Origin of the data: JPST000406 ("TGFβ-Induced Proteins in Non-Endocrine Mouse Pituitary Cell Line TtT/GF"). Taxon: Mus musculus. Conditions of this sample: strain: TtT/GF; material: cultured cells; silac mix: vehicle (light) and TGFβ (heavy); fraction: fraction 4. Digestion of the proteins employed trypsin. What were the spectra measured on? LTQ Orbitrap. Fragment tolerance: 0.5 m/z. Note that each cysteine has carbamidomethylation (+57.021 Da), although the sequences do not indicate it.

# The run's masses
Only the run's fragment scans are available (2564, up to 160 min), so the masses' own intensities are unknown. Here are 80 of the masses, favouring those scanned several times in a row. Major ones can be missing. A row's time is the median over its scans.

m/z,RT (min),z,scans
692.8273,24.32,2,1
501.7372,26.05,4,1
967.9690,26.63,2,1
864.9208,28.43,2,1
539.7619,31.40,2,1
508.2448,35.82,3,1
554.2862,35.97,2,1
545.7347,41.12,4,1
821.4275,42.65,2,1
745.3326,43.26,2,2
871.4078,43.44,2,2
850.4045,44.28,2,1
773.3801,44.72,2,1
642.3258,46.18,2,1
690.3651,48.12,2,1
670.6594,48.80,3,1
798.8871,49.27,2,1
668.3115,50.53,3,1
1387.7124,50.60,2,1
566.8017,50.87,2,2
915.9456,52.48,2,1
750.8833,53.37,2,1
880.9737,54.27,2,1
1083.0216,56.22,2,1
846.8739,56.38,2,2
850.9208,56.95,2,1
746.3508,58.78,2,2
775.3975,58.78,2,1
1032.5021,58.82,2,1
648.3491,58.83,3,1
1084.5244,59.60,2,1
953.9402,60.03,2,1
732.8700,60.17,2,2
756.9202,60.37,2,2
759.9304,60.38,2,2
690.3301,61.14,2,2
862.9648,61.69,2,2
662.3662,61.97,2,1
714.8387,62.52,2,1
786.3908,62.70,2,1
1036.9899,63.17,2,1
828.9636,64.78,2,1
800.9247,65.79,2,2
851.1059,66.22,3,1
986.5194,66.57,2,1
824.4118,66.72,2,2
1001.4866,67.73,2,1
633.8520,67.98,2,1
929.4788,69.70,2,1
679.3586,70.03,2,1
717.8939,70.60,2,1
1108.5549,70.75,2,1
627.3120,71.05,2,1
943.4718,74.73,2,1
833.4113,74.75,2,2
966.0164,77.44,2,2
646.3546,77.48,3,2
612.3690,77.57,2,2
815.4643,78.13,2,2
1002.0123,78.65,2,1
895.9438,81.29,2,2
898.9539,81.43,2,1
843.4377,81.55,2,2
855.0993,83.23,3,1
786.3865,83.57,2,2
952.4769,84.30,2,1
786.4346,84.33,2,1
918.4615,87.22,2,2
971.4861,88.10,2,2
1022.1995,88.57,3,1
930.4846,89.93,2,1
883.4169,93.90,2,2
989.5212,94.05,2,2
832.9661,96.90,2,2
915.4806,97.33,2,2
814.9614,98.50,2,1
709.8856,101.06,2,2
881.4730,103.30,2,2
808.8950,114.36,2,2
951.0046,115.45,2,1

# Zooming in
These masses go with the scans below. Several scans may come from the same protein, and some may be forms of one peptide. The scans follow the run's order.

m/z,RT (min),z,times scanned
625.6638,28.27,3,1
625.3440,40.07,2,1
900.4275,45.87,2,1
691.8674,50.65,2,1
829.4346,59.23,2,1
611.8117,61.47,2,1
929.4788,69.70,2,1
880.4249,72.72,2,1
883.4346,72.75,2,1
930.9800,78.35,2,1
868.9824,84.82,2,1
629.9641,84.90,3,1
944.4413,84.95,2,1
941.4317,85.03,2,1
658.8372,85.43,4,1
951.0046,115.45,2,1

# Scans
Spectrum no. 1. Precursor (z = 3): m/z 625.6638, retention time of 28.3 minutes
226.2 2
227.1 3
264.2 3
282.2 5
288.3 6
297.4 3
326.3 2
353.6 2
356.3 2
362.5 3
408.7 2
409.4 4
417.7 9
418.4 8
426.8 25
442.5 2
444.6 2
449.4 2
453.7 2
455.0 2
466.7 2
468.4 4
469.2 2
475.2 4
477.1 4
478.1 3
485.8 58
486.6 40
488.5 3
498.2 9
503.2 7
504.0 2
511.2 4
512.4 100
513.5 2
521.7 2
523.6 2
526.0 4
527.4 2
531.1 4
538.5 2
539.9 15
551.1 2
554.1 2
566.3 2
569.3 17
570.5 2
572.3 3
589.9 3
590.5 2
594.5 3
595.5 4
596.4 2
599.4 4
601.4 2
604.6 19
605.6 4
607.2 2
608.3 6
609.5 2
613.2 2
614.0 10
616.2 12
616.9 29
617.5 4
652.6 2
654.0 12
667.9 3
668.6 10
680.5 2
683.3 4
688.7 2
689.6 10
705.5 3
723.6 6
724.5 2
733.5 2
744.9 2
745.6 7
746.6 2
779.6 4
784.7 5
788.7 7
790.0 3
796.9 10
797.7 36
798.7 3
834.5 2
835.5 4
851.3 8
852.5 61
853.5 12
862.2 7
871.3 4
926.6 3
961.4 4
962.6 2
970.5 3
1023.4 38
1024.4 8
Fragment annotation: y2 at 282.2, b2 at 297.4, b7^2+ at 426.8, y4 at 498.2, y9^2+ at 512.4, b9^2+ at 539.9, y5 at 569.3, y5 isotope at 570.5, b10^2+ at 604.6, b11^2+ at 654.0, y6 or y12-17^2+ at 668.6, b12^2+ at 689.6, y14^2+ at 790.0, b14^2+ at 797.7, b7 at 852.5, b7 isotope at 853.5, y8 at 926.6, y9 at 1023.4, y9 isotope at 1024.4
Rank 1: K(+6)R(+6)PEVTEPEEVASEEK(+6) (0.99)
Protein: Monocarboxylate transporter 4 (Slc16a3, P57787)

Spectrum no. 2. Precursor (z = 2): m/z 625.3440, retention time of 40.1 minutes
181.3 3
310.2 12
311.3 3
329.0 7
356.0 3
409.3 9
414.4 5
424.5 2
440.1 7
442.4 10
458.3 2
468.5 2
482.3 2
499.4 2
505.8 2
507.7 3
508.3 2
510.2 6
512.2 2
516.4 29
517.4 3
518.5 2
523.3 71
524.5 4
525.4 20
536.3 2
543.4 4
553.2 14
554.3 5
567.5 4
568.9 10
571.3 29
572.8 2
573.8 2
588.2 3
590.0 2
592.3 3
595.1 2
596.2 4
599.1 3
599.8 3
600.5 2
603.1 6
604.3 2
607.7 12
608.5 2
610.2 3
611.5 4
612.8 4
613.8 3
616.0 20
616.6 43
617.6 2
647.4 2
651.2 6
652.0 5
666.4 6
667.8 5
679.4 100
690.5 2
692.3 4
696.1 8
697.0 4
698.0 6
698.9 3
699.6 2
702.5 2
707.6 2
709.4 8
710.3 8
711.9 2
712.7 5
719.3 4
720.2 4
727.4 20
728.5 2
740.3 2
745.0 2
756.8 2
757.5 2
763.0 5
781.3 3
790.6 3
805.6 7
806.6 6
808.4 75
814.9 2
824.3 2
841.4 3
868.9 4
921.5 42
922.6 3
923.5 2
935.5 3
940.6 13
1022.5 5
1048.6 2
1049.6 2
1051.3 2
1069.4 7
Fragment annotation: y1 at 181.3, y2 at 310.2, y3 at 409.3, b4 at 442.4, y9-18^2+ at 516.4, y4 at 523.3, y4 isotope at 524.5, y9^2+ at 525.4, b5-18 at 553.2, y10^2+ at 568.9, b5 at 571.3, y5-18 at 604.3, prec-18^2+ at 616.6, y6 at 679.4, b7-18 at 709.4, b7 at 727.4, b7 isotope at 728.5, y7 at 808.4, b8 at 841.4, y8 at 921.5, b9 at 940.6
Rank 1: LSQLEGVNVER(+6) (0.99)
Protein: Vacuolar protein sorting-associated protein 35 (Vps35, Q9EQH3)

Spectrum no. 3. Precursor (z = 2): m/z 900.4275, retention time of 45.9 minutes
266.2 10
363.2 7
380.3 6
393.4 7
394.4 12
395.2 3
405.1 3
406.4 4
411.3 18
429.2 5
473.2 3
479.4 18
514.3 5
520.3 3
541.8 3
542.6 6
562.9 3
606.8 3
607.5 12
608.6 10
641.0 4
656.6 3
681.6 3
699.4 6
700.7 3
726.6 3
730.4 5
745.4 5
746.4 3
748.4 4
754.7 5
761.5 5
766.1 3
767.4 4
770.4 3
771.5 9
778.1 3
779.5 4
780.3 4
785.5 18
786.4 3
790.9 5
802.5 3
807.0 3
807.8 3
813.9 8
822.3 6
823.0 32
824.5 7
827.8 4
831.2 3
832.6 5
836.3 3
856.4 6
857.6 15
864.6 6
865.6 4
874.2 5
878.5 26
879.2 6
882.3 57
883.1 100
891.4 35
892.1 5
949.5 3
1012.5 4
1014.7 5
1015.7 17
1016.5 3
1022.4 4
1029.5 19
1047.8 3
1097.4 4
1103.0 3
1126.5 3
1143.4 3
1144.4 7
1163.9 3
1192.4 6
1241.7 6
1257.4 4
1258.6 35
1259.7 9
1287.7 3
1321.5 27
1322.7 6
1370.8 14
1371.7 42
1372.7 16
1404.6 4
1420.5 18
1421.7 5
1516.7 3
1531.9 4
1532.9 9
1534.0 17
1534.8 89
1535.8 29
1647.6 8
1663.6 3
Fragment annotation: b2 or y2 at 266.2, y3-17 at 363.2, y3 at 380.3, b3-18 at 411.3, b3 at 429.2, y4 at 479.4, a4 at 514.3, b6-18 at 767.4, y6 at 771.5, b6 at 785.5, b6 isotope at 786.4, y13-18^2+ at 823.0, b7-18 at 882.3, prec-18^2+ at 891.4, b8-17 at 1012.5, y8 at 1015.7, y8 isotope at 1016.5, b8 at 1029.5, b9 at 1192.4, y10 at 1258.6, y10 isotope at 1259.7, b10 at 1321.5, y11 at 1371.7, y11 isotope at 1372.7, b11 at 1420.5, y12 at 1534.8, y12 isotope at 1535.8, b13 at 1647.6
Rank 1: HQYINEDEYEVNLK(+6) (0.99)
Protein: Ubiquitin carboxyl-terminal hydrolase 7 (Usp7, Q6A4J8)

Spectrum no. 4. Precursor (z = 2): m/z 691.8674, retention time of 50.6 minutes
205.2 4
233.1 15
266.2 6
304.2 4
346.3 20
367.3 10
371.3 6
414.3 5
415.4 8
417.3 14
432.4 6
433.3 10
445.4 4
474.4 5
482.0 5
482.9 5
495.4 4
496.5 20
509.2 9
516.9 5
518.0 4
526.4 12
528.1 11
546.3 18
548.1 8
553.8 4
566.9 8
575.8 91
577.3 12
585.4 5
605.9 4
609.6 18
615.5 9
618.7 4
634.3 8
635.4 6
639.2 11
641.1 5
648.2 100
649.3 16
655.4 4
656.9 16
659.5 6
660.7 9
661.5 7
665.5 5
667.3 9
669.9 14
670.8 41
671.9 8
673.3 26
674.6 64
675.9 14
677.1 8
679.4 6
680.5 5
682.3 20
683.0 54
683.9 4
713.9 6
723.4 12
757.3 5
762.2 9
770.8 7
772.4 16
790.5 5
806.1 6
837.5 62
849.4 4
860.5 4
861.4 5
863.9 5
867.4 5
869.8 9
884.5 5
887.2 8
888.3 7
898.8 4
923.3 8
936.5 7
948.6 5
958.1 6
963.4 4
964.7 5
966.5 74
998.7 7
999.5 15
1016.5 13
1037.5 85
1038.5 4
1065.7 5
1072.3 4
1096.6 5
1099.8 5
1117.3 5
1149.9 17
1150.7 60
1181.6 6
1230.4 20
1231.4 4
Fragment annotation: a2 at 205.2, b2 at 233.1, y2 at 266.2, b3 at 346.3, y3 at 367.3, b4 at 417.3, y4 at 496.5, b5-18 at 528.1, b5 at 546.3, y10^2+ at 575.8, y5 at 609.6, prec-18^2+ at 683.0, y6 at 723.4, b7-17 at 757.3, y7 at 837.5, y8-18 at 948.6, y8 at 966.5, b9-17 at 999.5, b9 at 1016.5, y9 at 1037.5, y9 isotope at 1038.5, y10 at 1150.7
Rank 1: TMLAENNLETLK(+6) (0.99)
Protein: Caspase-8 (Casp8, O89110)

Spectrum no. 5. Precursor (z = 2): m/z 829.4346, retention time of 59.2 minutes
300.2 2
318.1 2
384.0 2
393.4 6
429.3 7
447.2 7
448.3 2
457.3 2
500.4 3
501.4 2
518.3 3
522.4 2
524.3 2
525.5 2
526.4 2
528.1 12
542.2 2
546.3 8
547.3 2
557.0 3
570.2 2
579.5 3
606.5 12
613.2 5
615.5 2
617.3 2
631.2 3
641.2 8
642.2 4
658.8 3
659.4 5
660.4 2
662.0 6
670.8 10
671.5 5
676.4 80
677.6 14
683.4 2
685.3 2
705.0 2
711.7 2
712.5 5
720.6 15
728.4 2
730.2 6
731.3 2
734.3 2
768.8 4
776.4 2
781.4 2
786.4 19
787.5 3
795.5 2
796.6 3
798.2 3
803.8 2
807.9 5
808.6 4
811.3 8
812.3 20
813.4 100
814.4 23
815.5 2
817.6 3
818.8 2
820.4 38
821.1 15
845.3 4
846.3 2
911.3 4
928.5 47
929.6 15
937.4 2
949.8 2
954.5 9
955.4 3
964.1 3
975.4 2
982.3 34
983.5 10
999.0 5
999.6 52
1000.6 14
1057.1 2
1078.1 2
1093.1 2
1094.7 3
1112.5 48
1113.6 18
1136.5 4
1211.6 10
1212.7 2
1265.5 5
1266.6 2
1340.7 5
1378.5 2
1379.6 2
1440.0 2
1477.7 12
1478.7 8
Fragment annotation: b3-18 at 300.2, y3 at 393.4, b4-18 at 429.3, b4 at 447.2, b4 isotope at 448.3, y9^2+ at 500.4, a5 at 518.3, y4 at 522.4, b5-18 at 528.1, b5 at 546.3, b5 isotope at 547.3, y5 at 579.5, y11^2+ at 606.5, b6-18 at 641.2, b6-18 isotope at 642.2, y12^2+ at 670.8, y6 at 676.4, y6 isotope at 677.6, b7-18 at 712.5, y13^2+ at 720.6, y7-18 at 795.5, y7 at 813.4, y7 isotope at 814.4, prec-18^2+ at 820.4, b8 at 845.3, b8 isotope at 846.3, y8 at 928.5, y8 isotope at 929.6, a9 at 954.5, b9 at 982.3, b9 isotope at 983.5, y9 at 999.6, y9 isotope at 1000.6, y10 at 1112.5, y10 isotope at 1113.6, b11 at 1136.5, y11 at 1211.6, y11 isotope at 1212.7, b12 at 1265.5, b12 isotope at 1266.6, y12 at 1340.7, b13 at 1378.5, b13 isotope at 1379.6, b14 at 1477.7, b14 isotope at 1478.7
Rank 1: SMVEVLADHPGELVR(+6) (0.99)
Protein: Runt-related transcription factor 1 (Runx1, Q03347)

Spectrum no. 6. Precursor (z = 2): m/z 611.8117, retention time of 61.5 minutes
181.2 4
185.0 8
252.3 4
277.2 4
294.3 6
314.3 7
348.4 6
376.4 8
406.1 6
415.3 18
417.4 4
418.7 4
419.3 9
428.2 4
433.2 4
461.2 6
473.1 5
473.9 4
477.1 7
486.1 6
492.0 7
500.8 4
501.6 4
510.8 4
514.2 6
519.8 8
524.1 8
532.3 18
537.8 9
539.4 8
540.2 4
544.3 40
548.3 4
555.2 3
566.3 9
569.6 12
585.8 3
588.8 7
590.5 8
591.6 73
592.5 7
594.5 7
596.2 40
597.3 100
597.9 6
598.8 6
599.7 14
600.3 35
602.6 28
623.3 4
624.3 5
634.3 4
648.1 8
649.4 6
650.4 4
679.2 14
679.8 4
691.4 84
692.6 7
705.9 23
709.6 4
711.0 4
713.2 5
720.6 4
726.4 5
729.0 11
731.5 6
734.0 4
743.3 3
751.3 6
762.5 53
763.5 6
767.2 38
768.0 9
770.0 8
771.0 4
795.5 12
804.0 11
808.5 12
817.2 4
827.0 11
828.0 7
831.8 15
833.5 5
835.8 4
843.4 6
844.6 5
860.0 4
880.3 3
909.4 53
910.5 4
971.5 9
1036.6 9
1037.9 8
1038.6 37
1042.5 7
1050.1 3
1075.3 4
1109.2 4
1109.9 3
Fragment annotation: y1 at 181.2, y2 at 252.3, b3 at 314.3, y3 at 415.3, a4 at 433.2, b5 at 532.3, y4 at 544.3, y5 at 691.4, y5 isotope at 692.6, y6 at 762.5, y6 isotope at 763.5, b7 at 808.5, y7 at 909.4, y7 isotope at 910.5, b8 at 971.5, y8 at 1038.6, b9 at 1042.5
Rank 1: IAEFAFEYAR(+6) (0.99)
Protein: Isocitrate dehydrogenase [NAD] subunit alpha, mitochondrial (Idh3a, Q9D6R2)

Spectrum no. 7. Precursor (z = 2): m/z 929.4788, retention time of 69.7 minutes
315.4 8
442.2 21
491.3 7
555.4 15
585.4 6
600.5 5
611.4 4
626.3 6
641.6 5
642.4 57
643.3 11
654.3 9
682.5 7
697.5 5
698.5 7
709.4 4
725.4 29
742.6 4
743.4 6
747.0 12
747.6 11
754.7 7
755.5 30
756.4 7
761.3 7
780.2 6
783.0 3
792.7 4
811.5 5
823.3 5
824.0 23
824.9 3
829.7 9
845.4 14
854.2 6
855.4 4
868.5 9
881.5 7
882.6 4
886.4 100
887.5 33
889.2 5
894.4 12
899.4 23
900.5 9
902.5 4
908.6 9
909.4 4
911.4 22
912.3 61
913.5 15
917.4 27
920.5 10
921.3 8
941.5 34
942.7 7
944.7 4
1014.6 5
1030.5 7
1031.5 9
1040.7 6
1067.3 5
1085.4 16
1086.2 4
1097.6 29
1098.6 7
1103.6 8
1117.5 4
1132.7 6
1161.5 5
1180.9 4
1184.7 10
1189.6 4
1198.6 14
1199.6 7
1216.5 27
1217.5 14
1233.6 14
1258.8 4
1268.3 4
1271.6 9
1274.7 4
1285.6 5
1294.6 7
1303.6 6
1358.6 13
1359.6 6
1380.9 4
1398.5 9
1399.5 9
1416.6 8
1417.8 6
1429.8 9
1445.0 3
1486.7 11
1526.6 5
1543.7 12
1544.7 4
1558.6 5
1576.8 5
Fragment annotation: y3 at 442.2, y4 at 555.4, y5 at 642.4, y5 isotope at 643.3, b8-18 at 743.4, y6 at 755.5, y6 isotope at 756.4, b8 at 761.3, y16^2+ at 829.7, y17^2+ at 886.4, b10-18 at 899.4, b10-18 isotope at 900.5, b10 at 917.4, prec-18^2+ at 920.5, y8 at 941.5, y8 isotope at 942.7, y9 at 1040.7, b12-18 at 1085.4, b12-18 isotope at 1086.2, y10 at 1097.6, y10 isotope at 1098.6, b12 at 1103.6, y11 at 1184.7, b13-18 at 1198.6, b13-18 isotope at 1199.6, b13 at 1216.5, b13 isotope at 1217.5, y12 at 1271.6, b14-18 at 1285.6, b14 at 1303.6, y13 at 1358.6, y13 isotope at 1359.6, b15 at 1416.6, b15 isotope at 1417.8, y14 at 1429.8, b16 at 1576.8
Rank 1: SLVEASSSGVSVLSLCEK(+6) (0.99)
Protein: Proliferation-associated protein 2G4 (Pa2g4, P50580)

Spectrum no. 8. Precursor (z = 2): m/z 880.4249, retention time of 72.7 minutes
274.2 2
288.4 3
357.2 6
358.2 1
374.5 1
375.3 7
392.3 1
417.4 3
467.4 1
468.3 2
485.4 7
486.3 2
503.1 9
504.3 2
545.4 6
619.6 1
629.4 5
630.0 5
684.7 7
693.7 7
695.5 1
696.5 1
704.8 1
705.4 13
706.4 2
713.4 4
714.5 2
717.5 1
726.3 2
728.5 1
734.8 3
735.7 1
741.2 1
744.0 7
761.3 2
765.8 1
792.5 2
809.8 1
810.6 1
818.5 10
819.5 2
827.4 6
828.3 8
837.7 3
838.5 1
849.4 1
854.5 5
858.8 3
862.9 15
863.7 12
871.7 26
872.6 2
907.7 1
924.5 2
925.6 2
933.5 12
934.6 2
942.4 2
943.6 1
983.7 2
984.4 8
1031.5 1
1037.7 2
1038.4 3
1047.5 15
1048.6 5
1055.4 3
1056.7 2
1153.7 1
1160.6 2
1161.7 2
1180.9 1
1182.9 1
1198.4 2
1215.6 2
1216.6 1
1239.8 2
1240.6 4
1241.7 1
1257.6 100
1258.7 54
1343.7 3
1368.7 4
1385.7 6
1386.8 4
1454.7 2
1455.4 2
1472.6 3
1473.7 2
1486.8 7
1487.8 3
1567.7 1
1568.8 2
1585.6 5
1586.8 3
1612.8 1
Fragment annotation: b2 at 274.2, y2 at 288.4, b3-18 at 357.2, b3-18 isotope at 358.2, b3 at 375.3, y3 at 417.4, b4-18 at 485.4, b4 at 503.1, b4 isotope at 504.3, y4 at 545.4, y10^2+ at 629.4, y5 at 705.4, y5 isotope at 706.4, b6 at 713.4, b6 isotope at 714.5, y12^2+ at 744.0, y6 at 818.5, y6 isotope at 819.5, b7 at 827.4, prec-18^2+ at 871.7, b8-17 at 925.6, y7 at 933.5, y7 isotope at 934.6, b9-17 at 1038.4, y8 at 1047.5, y8 isotope at 1048.6, b9 at 1055.4, y9 at 1160.6, y9 isotope at 1161.7, b10 at 1215.6, b10 isotope at 1216.6, y10-17 at 1240.6, y10-17 isotope at 1241.7, y10 at 1257.6, y10 isotope at 1258.7, b11 at 1343.7, y11-17 at 1368.7, y11 at 1385.7, y11 isotope at 1386.8, b12 at 1472.6, b12 isotope at 1473.7, y12 at 1486.8, y12 isotope at 1487.8, b13 at 1585.6, b13 isotope at 1586.8
Rank 1: CLTQPLNDLCQELR (0.99)
Protein: Retinoic acid early-inducible protein 1-epsilon (Raet1e, Q9CZQ6)

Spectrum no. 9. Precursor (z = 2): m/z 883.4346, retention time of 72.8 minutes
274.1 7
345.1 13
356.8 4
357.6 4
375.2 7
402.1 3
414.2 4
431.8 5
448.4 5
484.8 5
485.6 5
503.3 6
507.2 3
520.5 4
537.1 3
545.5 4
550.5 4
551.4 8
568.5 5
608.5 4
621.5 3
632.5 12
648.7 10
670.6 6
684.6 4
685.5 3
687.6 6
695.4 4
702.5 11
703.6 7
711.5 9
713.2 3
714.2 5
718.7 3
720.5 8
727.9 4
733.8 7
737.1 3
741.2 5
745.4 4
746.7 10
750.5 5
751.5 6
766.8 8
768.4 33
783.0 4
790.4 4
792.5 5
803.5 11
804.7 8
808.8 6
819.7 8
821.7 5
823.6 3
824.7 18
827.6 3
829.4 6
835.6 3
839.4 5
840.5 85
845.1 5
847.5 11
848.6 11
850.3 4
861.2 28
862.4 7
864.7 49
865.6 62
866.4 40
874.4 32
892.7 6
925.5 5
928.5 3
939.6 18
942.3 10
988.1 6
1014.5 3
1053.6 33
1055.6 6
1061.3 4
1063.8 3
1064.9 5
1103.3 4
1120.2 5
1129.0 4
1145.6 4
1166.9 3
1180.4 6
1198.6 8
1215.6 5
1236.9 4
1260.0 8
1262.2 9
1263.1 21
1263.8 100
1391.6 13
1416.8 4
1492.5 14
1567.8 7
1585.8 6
Against scan 8, the neutral mass is about 6.02 Da heavier. Recurring here: that scan's b2, b3, b4, b7, b9, b10 and b13. Moved by the same mass: scan 8's y4 to 551.4, y5 to 711.5, y6 to 824.7, y7 to 939.6, y8 to 1053.6.
Fragment annotation: b2 at 274.1, b3 at 375.2, b4 at 503.3, y4 at 551.4, y10^2+ at 632.5, b6-18 at 695.4, y5 at 711.5, y13^2+ at 803.5, y6 at 824.7, b7 at 827.6, prec-18^2+ at 874.4, b8-17 at 925.5, y7 at 939.6, b8 at 942.3, y8 at 1053.6, b9 at 1055.6, b10-17 at 1198.6, b10 at 1215.6, y10 at 1263.8, y11 at 1391.6, b13-18 at 1567.8, b13 at 1585.8
Rank 1: CLTQPLNDLCQELR(+6) (0.99)
Protein: Retinoic acid early-inducible protein 1-epsilon (Raet1e, Q9CZQ6)

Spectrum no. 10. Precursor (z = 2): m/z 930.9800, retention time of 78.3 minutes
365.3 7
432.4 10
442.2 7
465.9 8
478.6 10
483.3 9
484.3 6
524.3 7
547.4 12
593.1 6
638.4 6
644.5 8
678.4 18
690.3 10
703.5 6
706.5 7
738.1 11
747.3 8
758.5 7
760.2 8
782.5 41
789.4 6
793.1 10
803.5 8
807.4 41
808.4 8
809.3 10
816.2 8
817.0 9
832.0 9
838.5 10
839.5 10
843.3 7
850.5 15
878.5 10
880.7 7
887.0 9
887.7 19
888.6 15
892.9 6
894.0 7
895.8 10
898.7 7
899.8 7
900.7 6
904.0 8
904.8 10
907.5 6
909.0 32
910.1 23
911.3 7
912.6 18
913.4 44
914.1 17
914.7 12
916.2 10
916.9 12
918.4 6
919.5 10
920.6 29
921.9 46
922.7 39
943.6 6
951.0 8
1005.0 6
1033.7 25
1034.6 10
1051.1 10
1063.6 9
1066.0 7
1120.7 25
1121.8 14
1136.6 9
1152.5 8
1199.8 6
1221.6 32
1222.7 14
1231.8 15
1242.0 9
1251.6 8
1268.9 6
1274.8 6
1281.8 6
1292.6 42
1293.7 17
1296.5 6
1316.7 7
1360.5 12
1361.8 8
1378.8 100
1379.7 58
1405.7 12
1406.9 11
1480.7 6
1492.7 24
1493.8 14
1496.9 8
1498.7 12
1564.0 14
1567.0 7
Fragment annotation: y3 at 432.4, y4 at 547.4, y5 at 678.4, y12^2+ at 703.5, y13^2+ at 760.2, y6-18 at 789.4, y6 at 807.4, y6 isotope at 808.4, y14^2+ at 817.0, y7 at 920.6, prec-18^2+ at 921.9, y8 at 1033.7, y8 isotope at 1034.6, y9 at 1120.7, y9 isotope at 1121.8, y10 at 1221.6, y10 isotope at 1222.7, y11-18 at 1274.8, y11 at 1292.6, y11 isotope at 1293.7, y12 at 1405.7, y12 isotope at 1406.9, b14 at 1567.0
Rank 1: VENLLATSLLEMDHNR(+6) (0.99)
Protein: Rho GTPase-activating protein 5 (Arhgap5, P97393)

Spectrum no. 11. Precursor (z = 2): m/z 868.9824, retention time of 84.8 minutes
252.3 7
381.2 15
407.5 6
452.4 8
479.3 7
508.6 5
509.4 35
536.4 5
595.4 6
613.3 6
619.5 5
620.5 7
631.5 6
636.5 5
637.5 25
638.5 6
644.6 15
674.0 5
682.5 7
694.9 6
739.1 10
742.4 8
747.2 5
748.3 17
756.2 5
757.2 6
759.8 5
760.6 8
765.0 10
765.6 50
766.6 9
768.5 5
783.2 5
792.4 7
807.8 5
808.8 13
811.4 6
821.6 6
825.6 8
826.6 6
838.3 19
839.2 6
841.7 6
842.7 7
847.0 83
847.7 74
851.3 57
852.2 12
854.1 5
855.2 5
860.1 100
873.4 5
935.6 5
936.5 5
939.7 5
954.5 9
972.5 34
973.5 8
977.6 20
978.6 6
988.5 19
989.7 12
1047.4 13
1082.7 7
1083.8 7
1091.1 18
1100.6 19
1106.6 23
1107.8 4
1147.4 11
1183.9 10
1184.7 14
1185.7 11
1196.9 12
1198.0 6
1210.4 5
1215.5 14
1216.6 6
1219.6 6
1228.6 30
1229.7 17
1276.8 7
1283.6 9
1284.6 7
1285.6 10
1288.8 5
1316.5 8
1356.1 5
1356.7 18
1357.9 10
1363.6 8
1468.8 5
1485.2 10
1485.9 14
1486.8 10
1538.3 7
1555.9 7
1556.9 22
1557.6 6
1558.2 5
Fragment annotation: y2 at 252.3, y3 at 381.2, y4 at 452.4, y5 at 509.4, b6-18 at 613.3, y6-18 at 619.5, y6-17 at 620.5, b6 at 631.5, y6 at 637.5, y6 isotope at 638.5, y13^2+ at 682.5, y14^2+ at 739.1, b7-18 at 742.4, b7 at 760.6, y7 at 765.6, y7 isotope at 766.6, prec-18^2+ at 860.1, b8 at 873.4, b9-18 at 954.5, b9 at 972.5, b9 isotope at 973.5, y9 at 977.6, y9 isotope at 978.6, b10-18 at 1082.7, b10-17 at 1083.8, b10 at 1100.6, y10 at 1106.6, y11 at 1219.6, b11 at 1228.6, b11 isotope at 1229.7, y12 at 1276.8, b12 at 1285.6, b13 at 1356.7, b13 isotope at 1357.9, b14-17 at 1468.8, b14 at 1485.9, b14 isotope at 1486.8, b15 at 1556.9
Rank 1: LFLSGLELVQQGAEAR(+6) (0.99)
Protein: EKC/KEOPS complex subunit Tp53rkb (Tp53rkb, Q99PW4)

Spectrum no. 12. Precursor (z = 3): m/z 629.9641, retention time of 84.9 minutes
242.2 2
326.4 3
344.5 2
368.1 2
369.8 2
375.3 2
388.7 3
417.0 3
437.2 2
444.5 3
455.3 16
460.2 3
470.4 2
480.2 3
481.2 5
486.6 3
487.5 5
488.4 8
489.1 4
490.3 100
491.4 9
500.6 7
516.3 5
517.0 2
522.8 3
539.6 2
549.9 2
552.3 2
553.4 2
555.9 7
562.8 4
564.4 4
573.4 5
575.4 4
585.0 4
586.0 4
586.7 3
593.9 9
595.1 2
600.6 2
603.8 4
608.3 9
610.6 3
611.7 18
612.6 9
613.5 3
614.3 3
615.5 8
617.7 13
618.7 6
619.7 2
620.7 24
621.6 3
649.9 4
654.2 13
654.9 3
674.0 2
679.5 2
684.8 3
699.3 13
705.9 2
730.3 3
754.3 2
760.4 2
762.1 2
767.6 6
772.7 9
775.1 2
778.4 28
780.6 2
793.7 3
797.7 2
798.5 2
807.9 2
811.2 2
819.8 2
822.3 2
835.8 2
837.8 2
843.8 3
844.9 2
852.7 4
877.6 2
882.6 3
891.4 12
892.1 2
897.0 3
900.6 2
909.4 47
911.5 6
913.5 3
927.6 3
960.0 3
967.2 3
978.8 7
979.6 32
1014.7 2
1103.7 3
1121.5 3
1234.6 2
Fragment annotation: b7^2+ at 455.3, y7^2+ at 490.3, y8^2+ at 555.9, b10^2+ at 617.7, y4 at 654.2, b11^2+ at 699.3, b6-18 at 760.4, y5 at 767.6, b12^2+ at 772.7, b6 at 778.4, y6 at 882.6, b7-18 at 891.4, b7 at 909.4, y7 at 979.6, b9 at 1121.5, b10 at 1234.6
Rank 1: EHPWEVMPDLYFYR(+6) (0.99)
Protein: Small ribosomal subunit protein uS2 (Rpsa, P14206)

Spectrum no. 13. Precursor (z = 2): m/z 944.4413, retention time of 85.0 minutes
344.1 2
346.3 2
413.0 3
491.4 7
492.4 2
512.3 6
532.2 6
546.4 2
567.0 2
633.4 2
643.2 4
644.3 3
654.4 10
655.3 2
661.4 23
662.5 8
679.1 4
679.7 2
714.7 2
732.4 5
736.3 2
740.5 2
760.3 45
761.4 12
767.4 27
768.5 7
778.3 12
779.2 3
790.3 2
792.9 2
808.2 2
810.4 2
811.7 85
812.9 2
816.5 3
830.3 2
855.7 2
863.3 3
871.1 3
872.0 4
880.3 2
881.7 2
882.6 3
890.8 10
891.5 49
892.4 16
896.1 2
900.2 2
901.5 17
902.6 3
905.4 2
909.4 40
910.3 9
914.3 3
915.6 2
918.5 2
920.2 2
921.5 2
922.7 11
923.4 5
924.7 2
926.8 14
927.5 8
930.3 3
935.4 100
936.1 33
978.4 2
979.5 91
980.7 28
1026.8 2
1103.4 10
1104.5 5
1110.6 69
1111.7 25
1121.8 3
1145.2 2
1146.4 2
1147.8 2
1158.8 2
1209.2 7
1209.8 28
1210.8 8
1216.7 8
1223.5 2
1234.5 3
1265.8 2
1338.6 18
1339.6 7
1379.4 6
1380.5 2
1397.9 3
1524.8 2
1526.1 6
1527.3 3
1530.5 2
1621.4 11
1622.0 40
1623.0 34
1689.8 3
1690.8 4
Same neutral mass as scan 12, in a different charge state and at about the same time. Shared peaks include scan 12's b6, b7, b10, y4, y5, y6 and y7.
Fragment annotation: y2 at 344.1, b4-18 at 532.2, y4 at 654.4, y4 isotope at 655.3, b5-18 at 661.4, b5-18 isotope at 662.5, b6-18 at 760.3, b6-18 isotope at 761.4, y5 at 767.4, y5 isotope at 768.5, b6 at 778.3, b6 isotope at 779.2, y12^2+ at 811.7, y6 at 882.6, b7-18 at 891.5, b7-18 isotope at 892.4, b7 at 909.4, b7 isotope at 910.3, prec-18^2+ at 935.4, y7 at 979.5, b9-18 at 1103.4, b9-18 isotope at 1104.5, y8 at 1110.6, y8 isotope at 1111.7, b10-18 at 1216.7, b10 at 1234.5, y10 at 1338.6, y10 isotope at 1339.6, y12 at 1622.0, y12 isotope at 1623.0, b13-18 at 1689.8, b13-18 isotope at 1690.8
Rank 1: EHPWEVMPDLYFYR(+6) (0.99)
Protein: Small ribosomal subunit protein uS2 (Rpsa, P14206)

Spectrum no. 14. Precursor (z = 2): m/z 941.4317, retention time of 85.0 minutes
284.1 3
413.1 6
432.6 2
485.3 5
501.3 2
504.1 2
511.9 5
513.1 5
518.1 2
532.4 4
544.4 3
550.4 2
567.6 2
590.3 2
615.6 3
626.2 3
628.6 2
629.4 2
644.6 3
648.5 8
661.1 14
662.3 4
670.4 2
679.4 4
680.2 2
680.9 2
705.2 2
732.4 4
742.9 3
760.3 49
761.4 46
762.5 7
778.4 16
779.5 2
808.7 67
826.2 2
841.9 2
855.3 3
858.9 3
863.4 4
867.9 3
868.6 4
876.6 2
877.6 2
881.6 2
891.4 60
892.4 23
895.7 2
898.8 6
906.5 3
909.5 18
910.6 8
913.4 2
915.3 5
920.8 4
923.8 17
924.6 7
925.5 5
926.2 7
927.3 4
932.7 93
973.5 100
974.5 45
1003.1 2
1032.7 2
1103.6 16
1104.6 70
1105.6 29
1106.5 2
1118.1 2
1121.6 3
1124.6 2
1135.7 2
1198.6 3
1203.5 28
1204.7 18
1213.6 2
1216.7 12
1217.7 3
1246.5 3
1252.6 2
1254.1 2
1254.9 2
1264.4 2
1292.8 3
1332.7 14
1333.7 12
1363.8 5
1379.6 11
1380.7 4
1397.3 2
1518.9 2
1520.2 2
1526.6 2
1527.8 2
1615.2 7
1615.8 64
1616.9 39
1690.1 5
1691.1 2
Relative to scan 13, the neutral mass is about 6.02 Da lighter. Recurring here: scan 13's b6 and b7. Moved by the same mass: that scan's y4 to 648.5, y6 to 876.6, y7 to 973.5, y8 to 1104.6, y10 to 1332.7.
Fragment annotation: y3 at 485.3, b4-18 at 532.4, y4 at 648.5, b5-18 at 661.1, b5-18 isotope at 662.3, b5 at 679.4, b5 isotope at 680.2, y11^2+ or b6-18 at 760.3, b6 at 778.4, b6 isotope at 779.5, y12^2+ at 808.7, y6 at 876.6, b7-18 at 891.4, b7-18 isotope at 892.4, b7 at 909.5, b7 isotope at 910.6, prec-18^2+ at 932.7, y7 at 973.5, y7 isotope at 974.5, b9-18 at 1103.6, y8 at 1104.6, y8 isotope at 1105.6, b9 at 1121.6, y9 at 1203.5, y9 isotope at 1204.7, b10-18 at 1216.7, b10-18 isotope at 1217.7, y10 at 1332.7, y10 isotope at 1333.7, b11-18 at 1379.6, b11-18 isotope at 1380.7, b12-18 at 1526.6, b12-18 isotope at 1527.8, y12 at 1615.8, y12 isotope at 1616.9
Rank 1: EHPWEVMPDLYFYR (0.99)
Protein: Small ribosomal subunit protein uS2 (Rpsa, P14206)

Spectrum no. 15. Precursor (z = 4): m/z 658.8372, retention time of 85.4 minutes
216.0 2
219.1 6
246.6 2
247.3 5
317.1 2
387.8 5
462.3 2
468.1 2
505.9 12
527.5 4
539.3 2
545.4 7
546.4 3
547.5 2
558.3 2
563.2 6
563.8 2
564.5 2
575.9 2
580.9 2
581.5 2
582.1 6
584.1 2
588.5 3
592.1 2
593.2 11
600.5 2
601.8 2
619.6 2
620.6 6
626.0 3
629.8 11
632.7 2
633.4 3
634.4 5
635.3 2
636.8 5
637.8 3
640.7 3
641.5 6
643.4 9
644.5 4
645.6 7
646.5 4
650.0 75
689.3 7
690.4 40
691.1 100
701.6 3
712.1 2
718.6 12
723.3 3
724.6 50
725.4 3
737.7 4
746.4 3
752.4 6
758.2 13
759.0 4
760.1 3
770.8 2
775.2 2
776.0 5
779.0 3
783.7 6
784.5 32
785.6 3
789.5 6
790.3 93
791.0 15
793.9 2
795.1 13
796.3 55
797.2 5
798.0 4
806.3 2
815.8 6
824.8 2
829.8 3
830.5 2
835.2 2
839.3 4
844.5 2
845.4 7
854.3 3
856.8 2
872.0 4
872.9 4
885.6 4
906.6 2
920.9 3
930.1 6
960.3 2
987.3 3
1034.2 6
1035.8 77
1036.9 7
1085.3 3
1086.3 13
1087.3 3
Fragment annotation: a2 at 219.1, b2 at 247.3, b4 at 462.3, y13^3+ at 505.9, b5 at 563.2, y5 at 588.5, b6-17 at 643.4, b6-17 isotope at 644.5, y18^3+ at 691.1, y19-18^3+ at 718.6, y19^3+ at 724.6, y13^2+ or y20^3+ at 758.2, b14^2+ at 791.0, y21^3+ at 796.3, y18^2+ at 1035.8, y19^2+ at 1086.3
Rank 1: VFNTTPDDLDLHVIYDVSHNIAK(+6) (0.99)
Protein: RNA-splicing ligase RtcB homolog (Rtcb, Q99LF4)

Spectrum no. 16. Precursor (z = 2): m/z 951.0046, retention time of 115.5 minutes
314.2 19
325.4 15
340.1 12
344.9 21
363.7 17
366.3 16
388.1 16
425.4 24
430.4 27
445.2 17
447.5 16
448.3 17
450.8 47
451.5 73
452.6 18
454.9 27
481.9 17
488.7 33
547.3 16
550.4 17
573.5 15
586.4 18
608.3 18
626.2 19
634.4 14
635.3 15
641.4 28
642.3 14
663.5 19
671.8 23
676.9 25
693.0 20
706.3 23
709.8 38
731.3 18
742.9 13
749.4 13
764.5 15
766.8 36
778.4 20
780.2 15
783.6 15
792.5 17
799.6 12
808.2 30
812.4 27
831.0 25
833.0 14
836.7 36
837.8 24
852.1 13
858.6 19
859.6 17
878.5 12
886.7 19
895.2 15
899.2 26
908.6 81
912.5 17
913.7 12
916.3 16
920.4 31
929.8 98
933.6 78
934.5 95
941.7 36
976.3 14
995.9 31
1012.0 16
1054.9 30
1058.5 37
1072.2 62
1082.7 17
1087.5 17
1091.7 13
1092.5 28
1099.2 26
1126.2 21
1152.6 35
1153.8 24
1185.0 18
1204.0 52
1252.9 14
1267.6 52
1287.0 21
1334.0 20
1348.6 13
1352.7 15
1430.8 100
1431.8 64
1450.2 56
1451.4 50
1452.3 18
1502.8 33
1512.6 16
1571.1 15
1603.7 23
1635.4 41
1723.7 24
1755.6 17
Fragment annotation: y4 at 451.5, y4 isotope at 452.6, y5 at 550.4, b6 or y11^2+ at 634.4, y6 at 663.5, b7-18 at 731.3, b7 at 749.4, y7 at 792.5, prec-18^2+ at 941.7, b10-17 at 1092.5, y10 at 1152.6, y10 isotope at 1153.8, y11 at 1267.6, y12 at 1430.8, y12 isotope at 1431.8
Rank 1: NLATAYDNFVELVANLK(+6) (0.99)
Protein: Programmed cell death 6-interacting protein (Pdcd6ip, Q9WU78)

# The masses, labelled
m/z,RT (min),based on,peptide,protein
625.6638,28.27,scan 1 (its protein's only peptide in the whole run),K(+6)R(+6)PEVTEPEEVASEEK(+6),Slc16a3 (rests on one peptide)
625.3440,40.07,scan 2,LSQLEGVNVER(+6),Vps35
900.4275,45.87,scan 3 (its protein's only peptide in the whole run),HQYINEDEYEVNLK(+6),Usp7 (rests on one peptide)
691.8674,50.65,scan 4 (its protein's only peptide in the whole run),TMLAENNLETLK(+6),Casp8 (rests on one peptide)
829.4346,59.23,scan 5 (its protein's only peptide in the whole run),SMVEVLADHPGELVR(+6),Runx1 (rests on one peptide)
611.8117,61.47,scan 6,IAEFAFEYAR(+6),Idh3a
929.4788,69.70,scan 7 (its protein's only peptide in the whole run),SLVEASSSGVSVLSLCEK(+6),Pa2g4 (rests on one peptide)
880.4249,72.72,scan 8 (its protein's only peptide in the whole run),CLTQPLNDLCQELR,Raet1e (rests on one peptide)
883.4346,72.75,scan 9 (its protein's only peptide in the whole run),CLTQPLNDLCQELR(+6),Raet1e (rests on one peptide)
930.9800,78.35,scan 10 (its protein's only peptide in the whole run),VENLLATSLLEMDHNR(+6),Arhgap5 (rests on one peptide)
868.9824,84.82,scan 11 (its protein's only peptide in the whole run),LFLSGLELVQQGAEAR(+6),Tp53rkb (rests on one peptide)
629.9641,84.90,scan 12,EHPWEVMPDLYFYR(+6),Rpsa
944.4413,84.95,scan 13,EHPWEVMPDLYFYR(+6),Rpsa
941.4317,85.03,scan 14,EHPWEVMPDLYFYR,Rpsa
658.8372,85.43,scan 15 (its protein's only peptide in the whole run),VFNTTPDDLDLHVIYDVSHNIAK(+6),Rtcb (rests on one peptide)
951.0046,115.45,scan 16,NLATAYDNFVELVANLK(+6),Pdcd6ip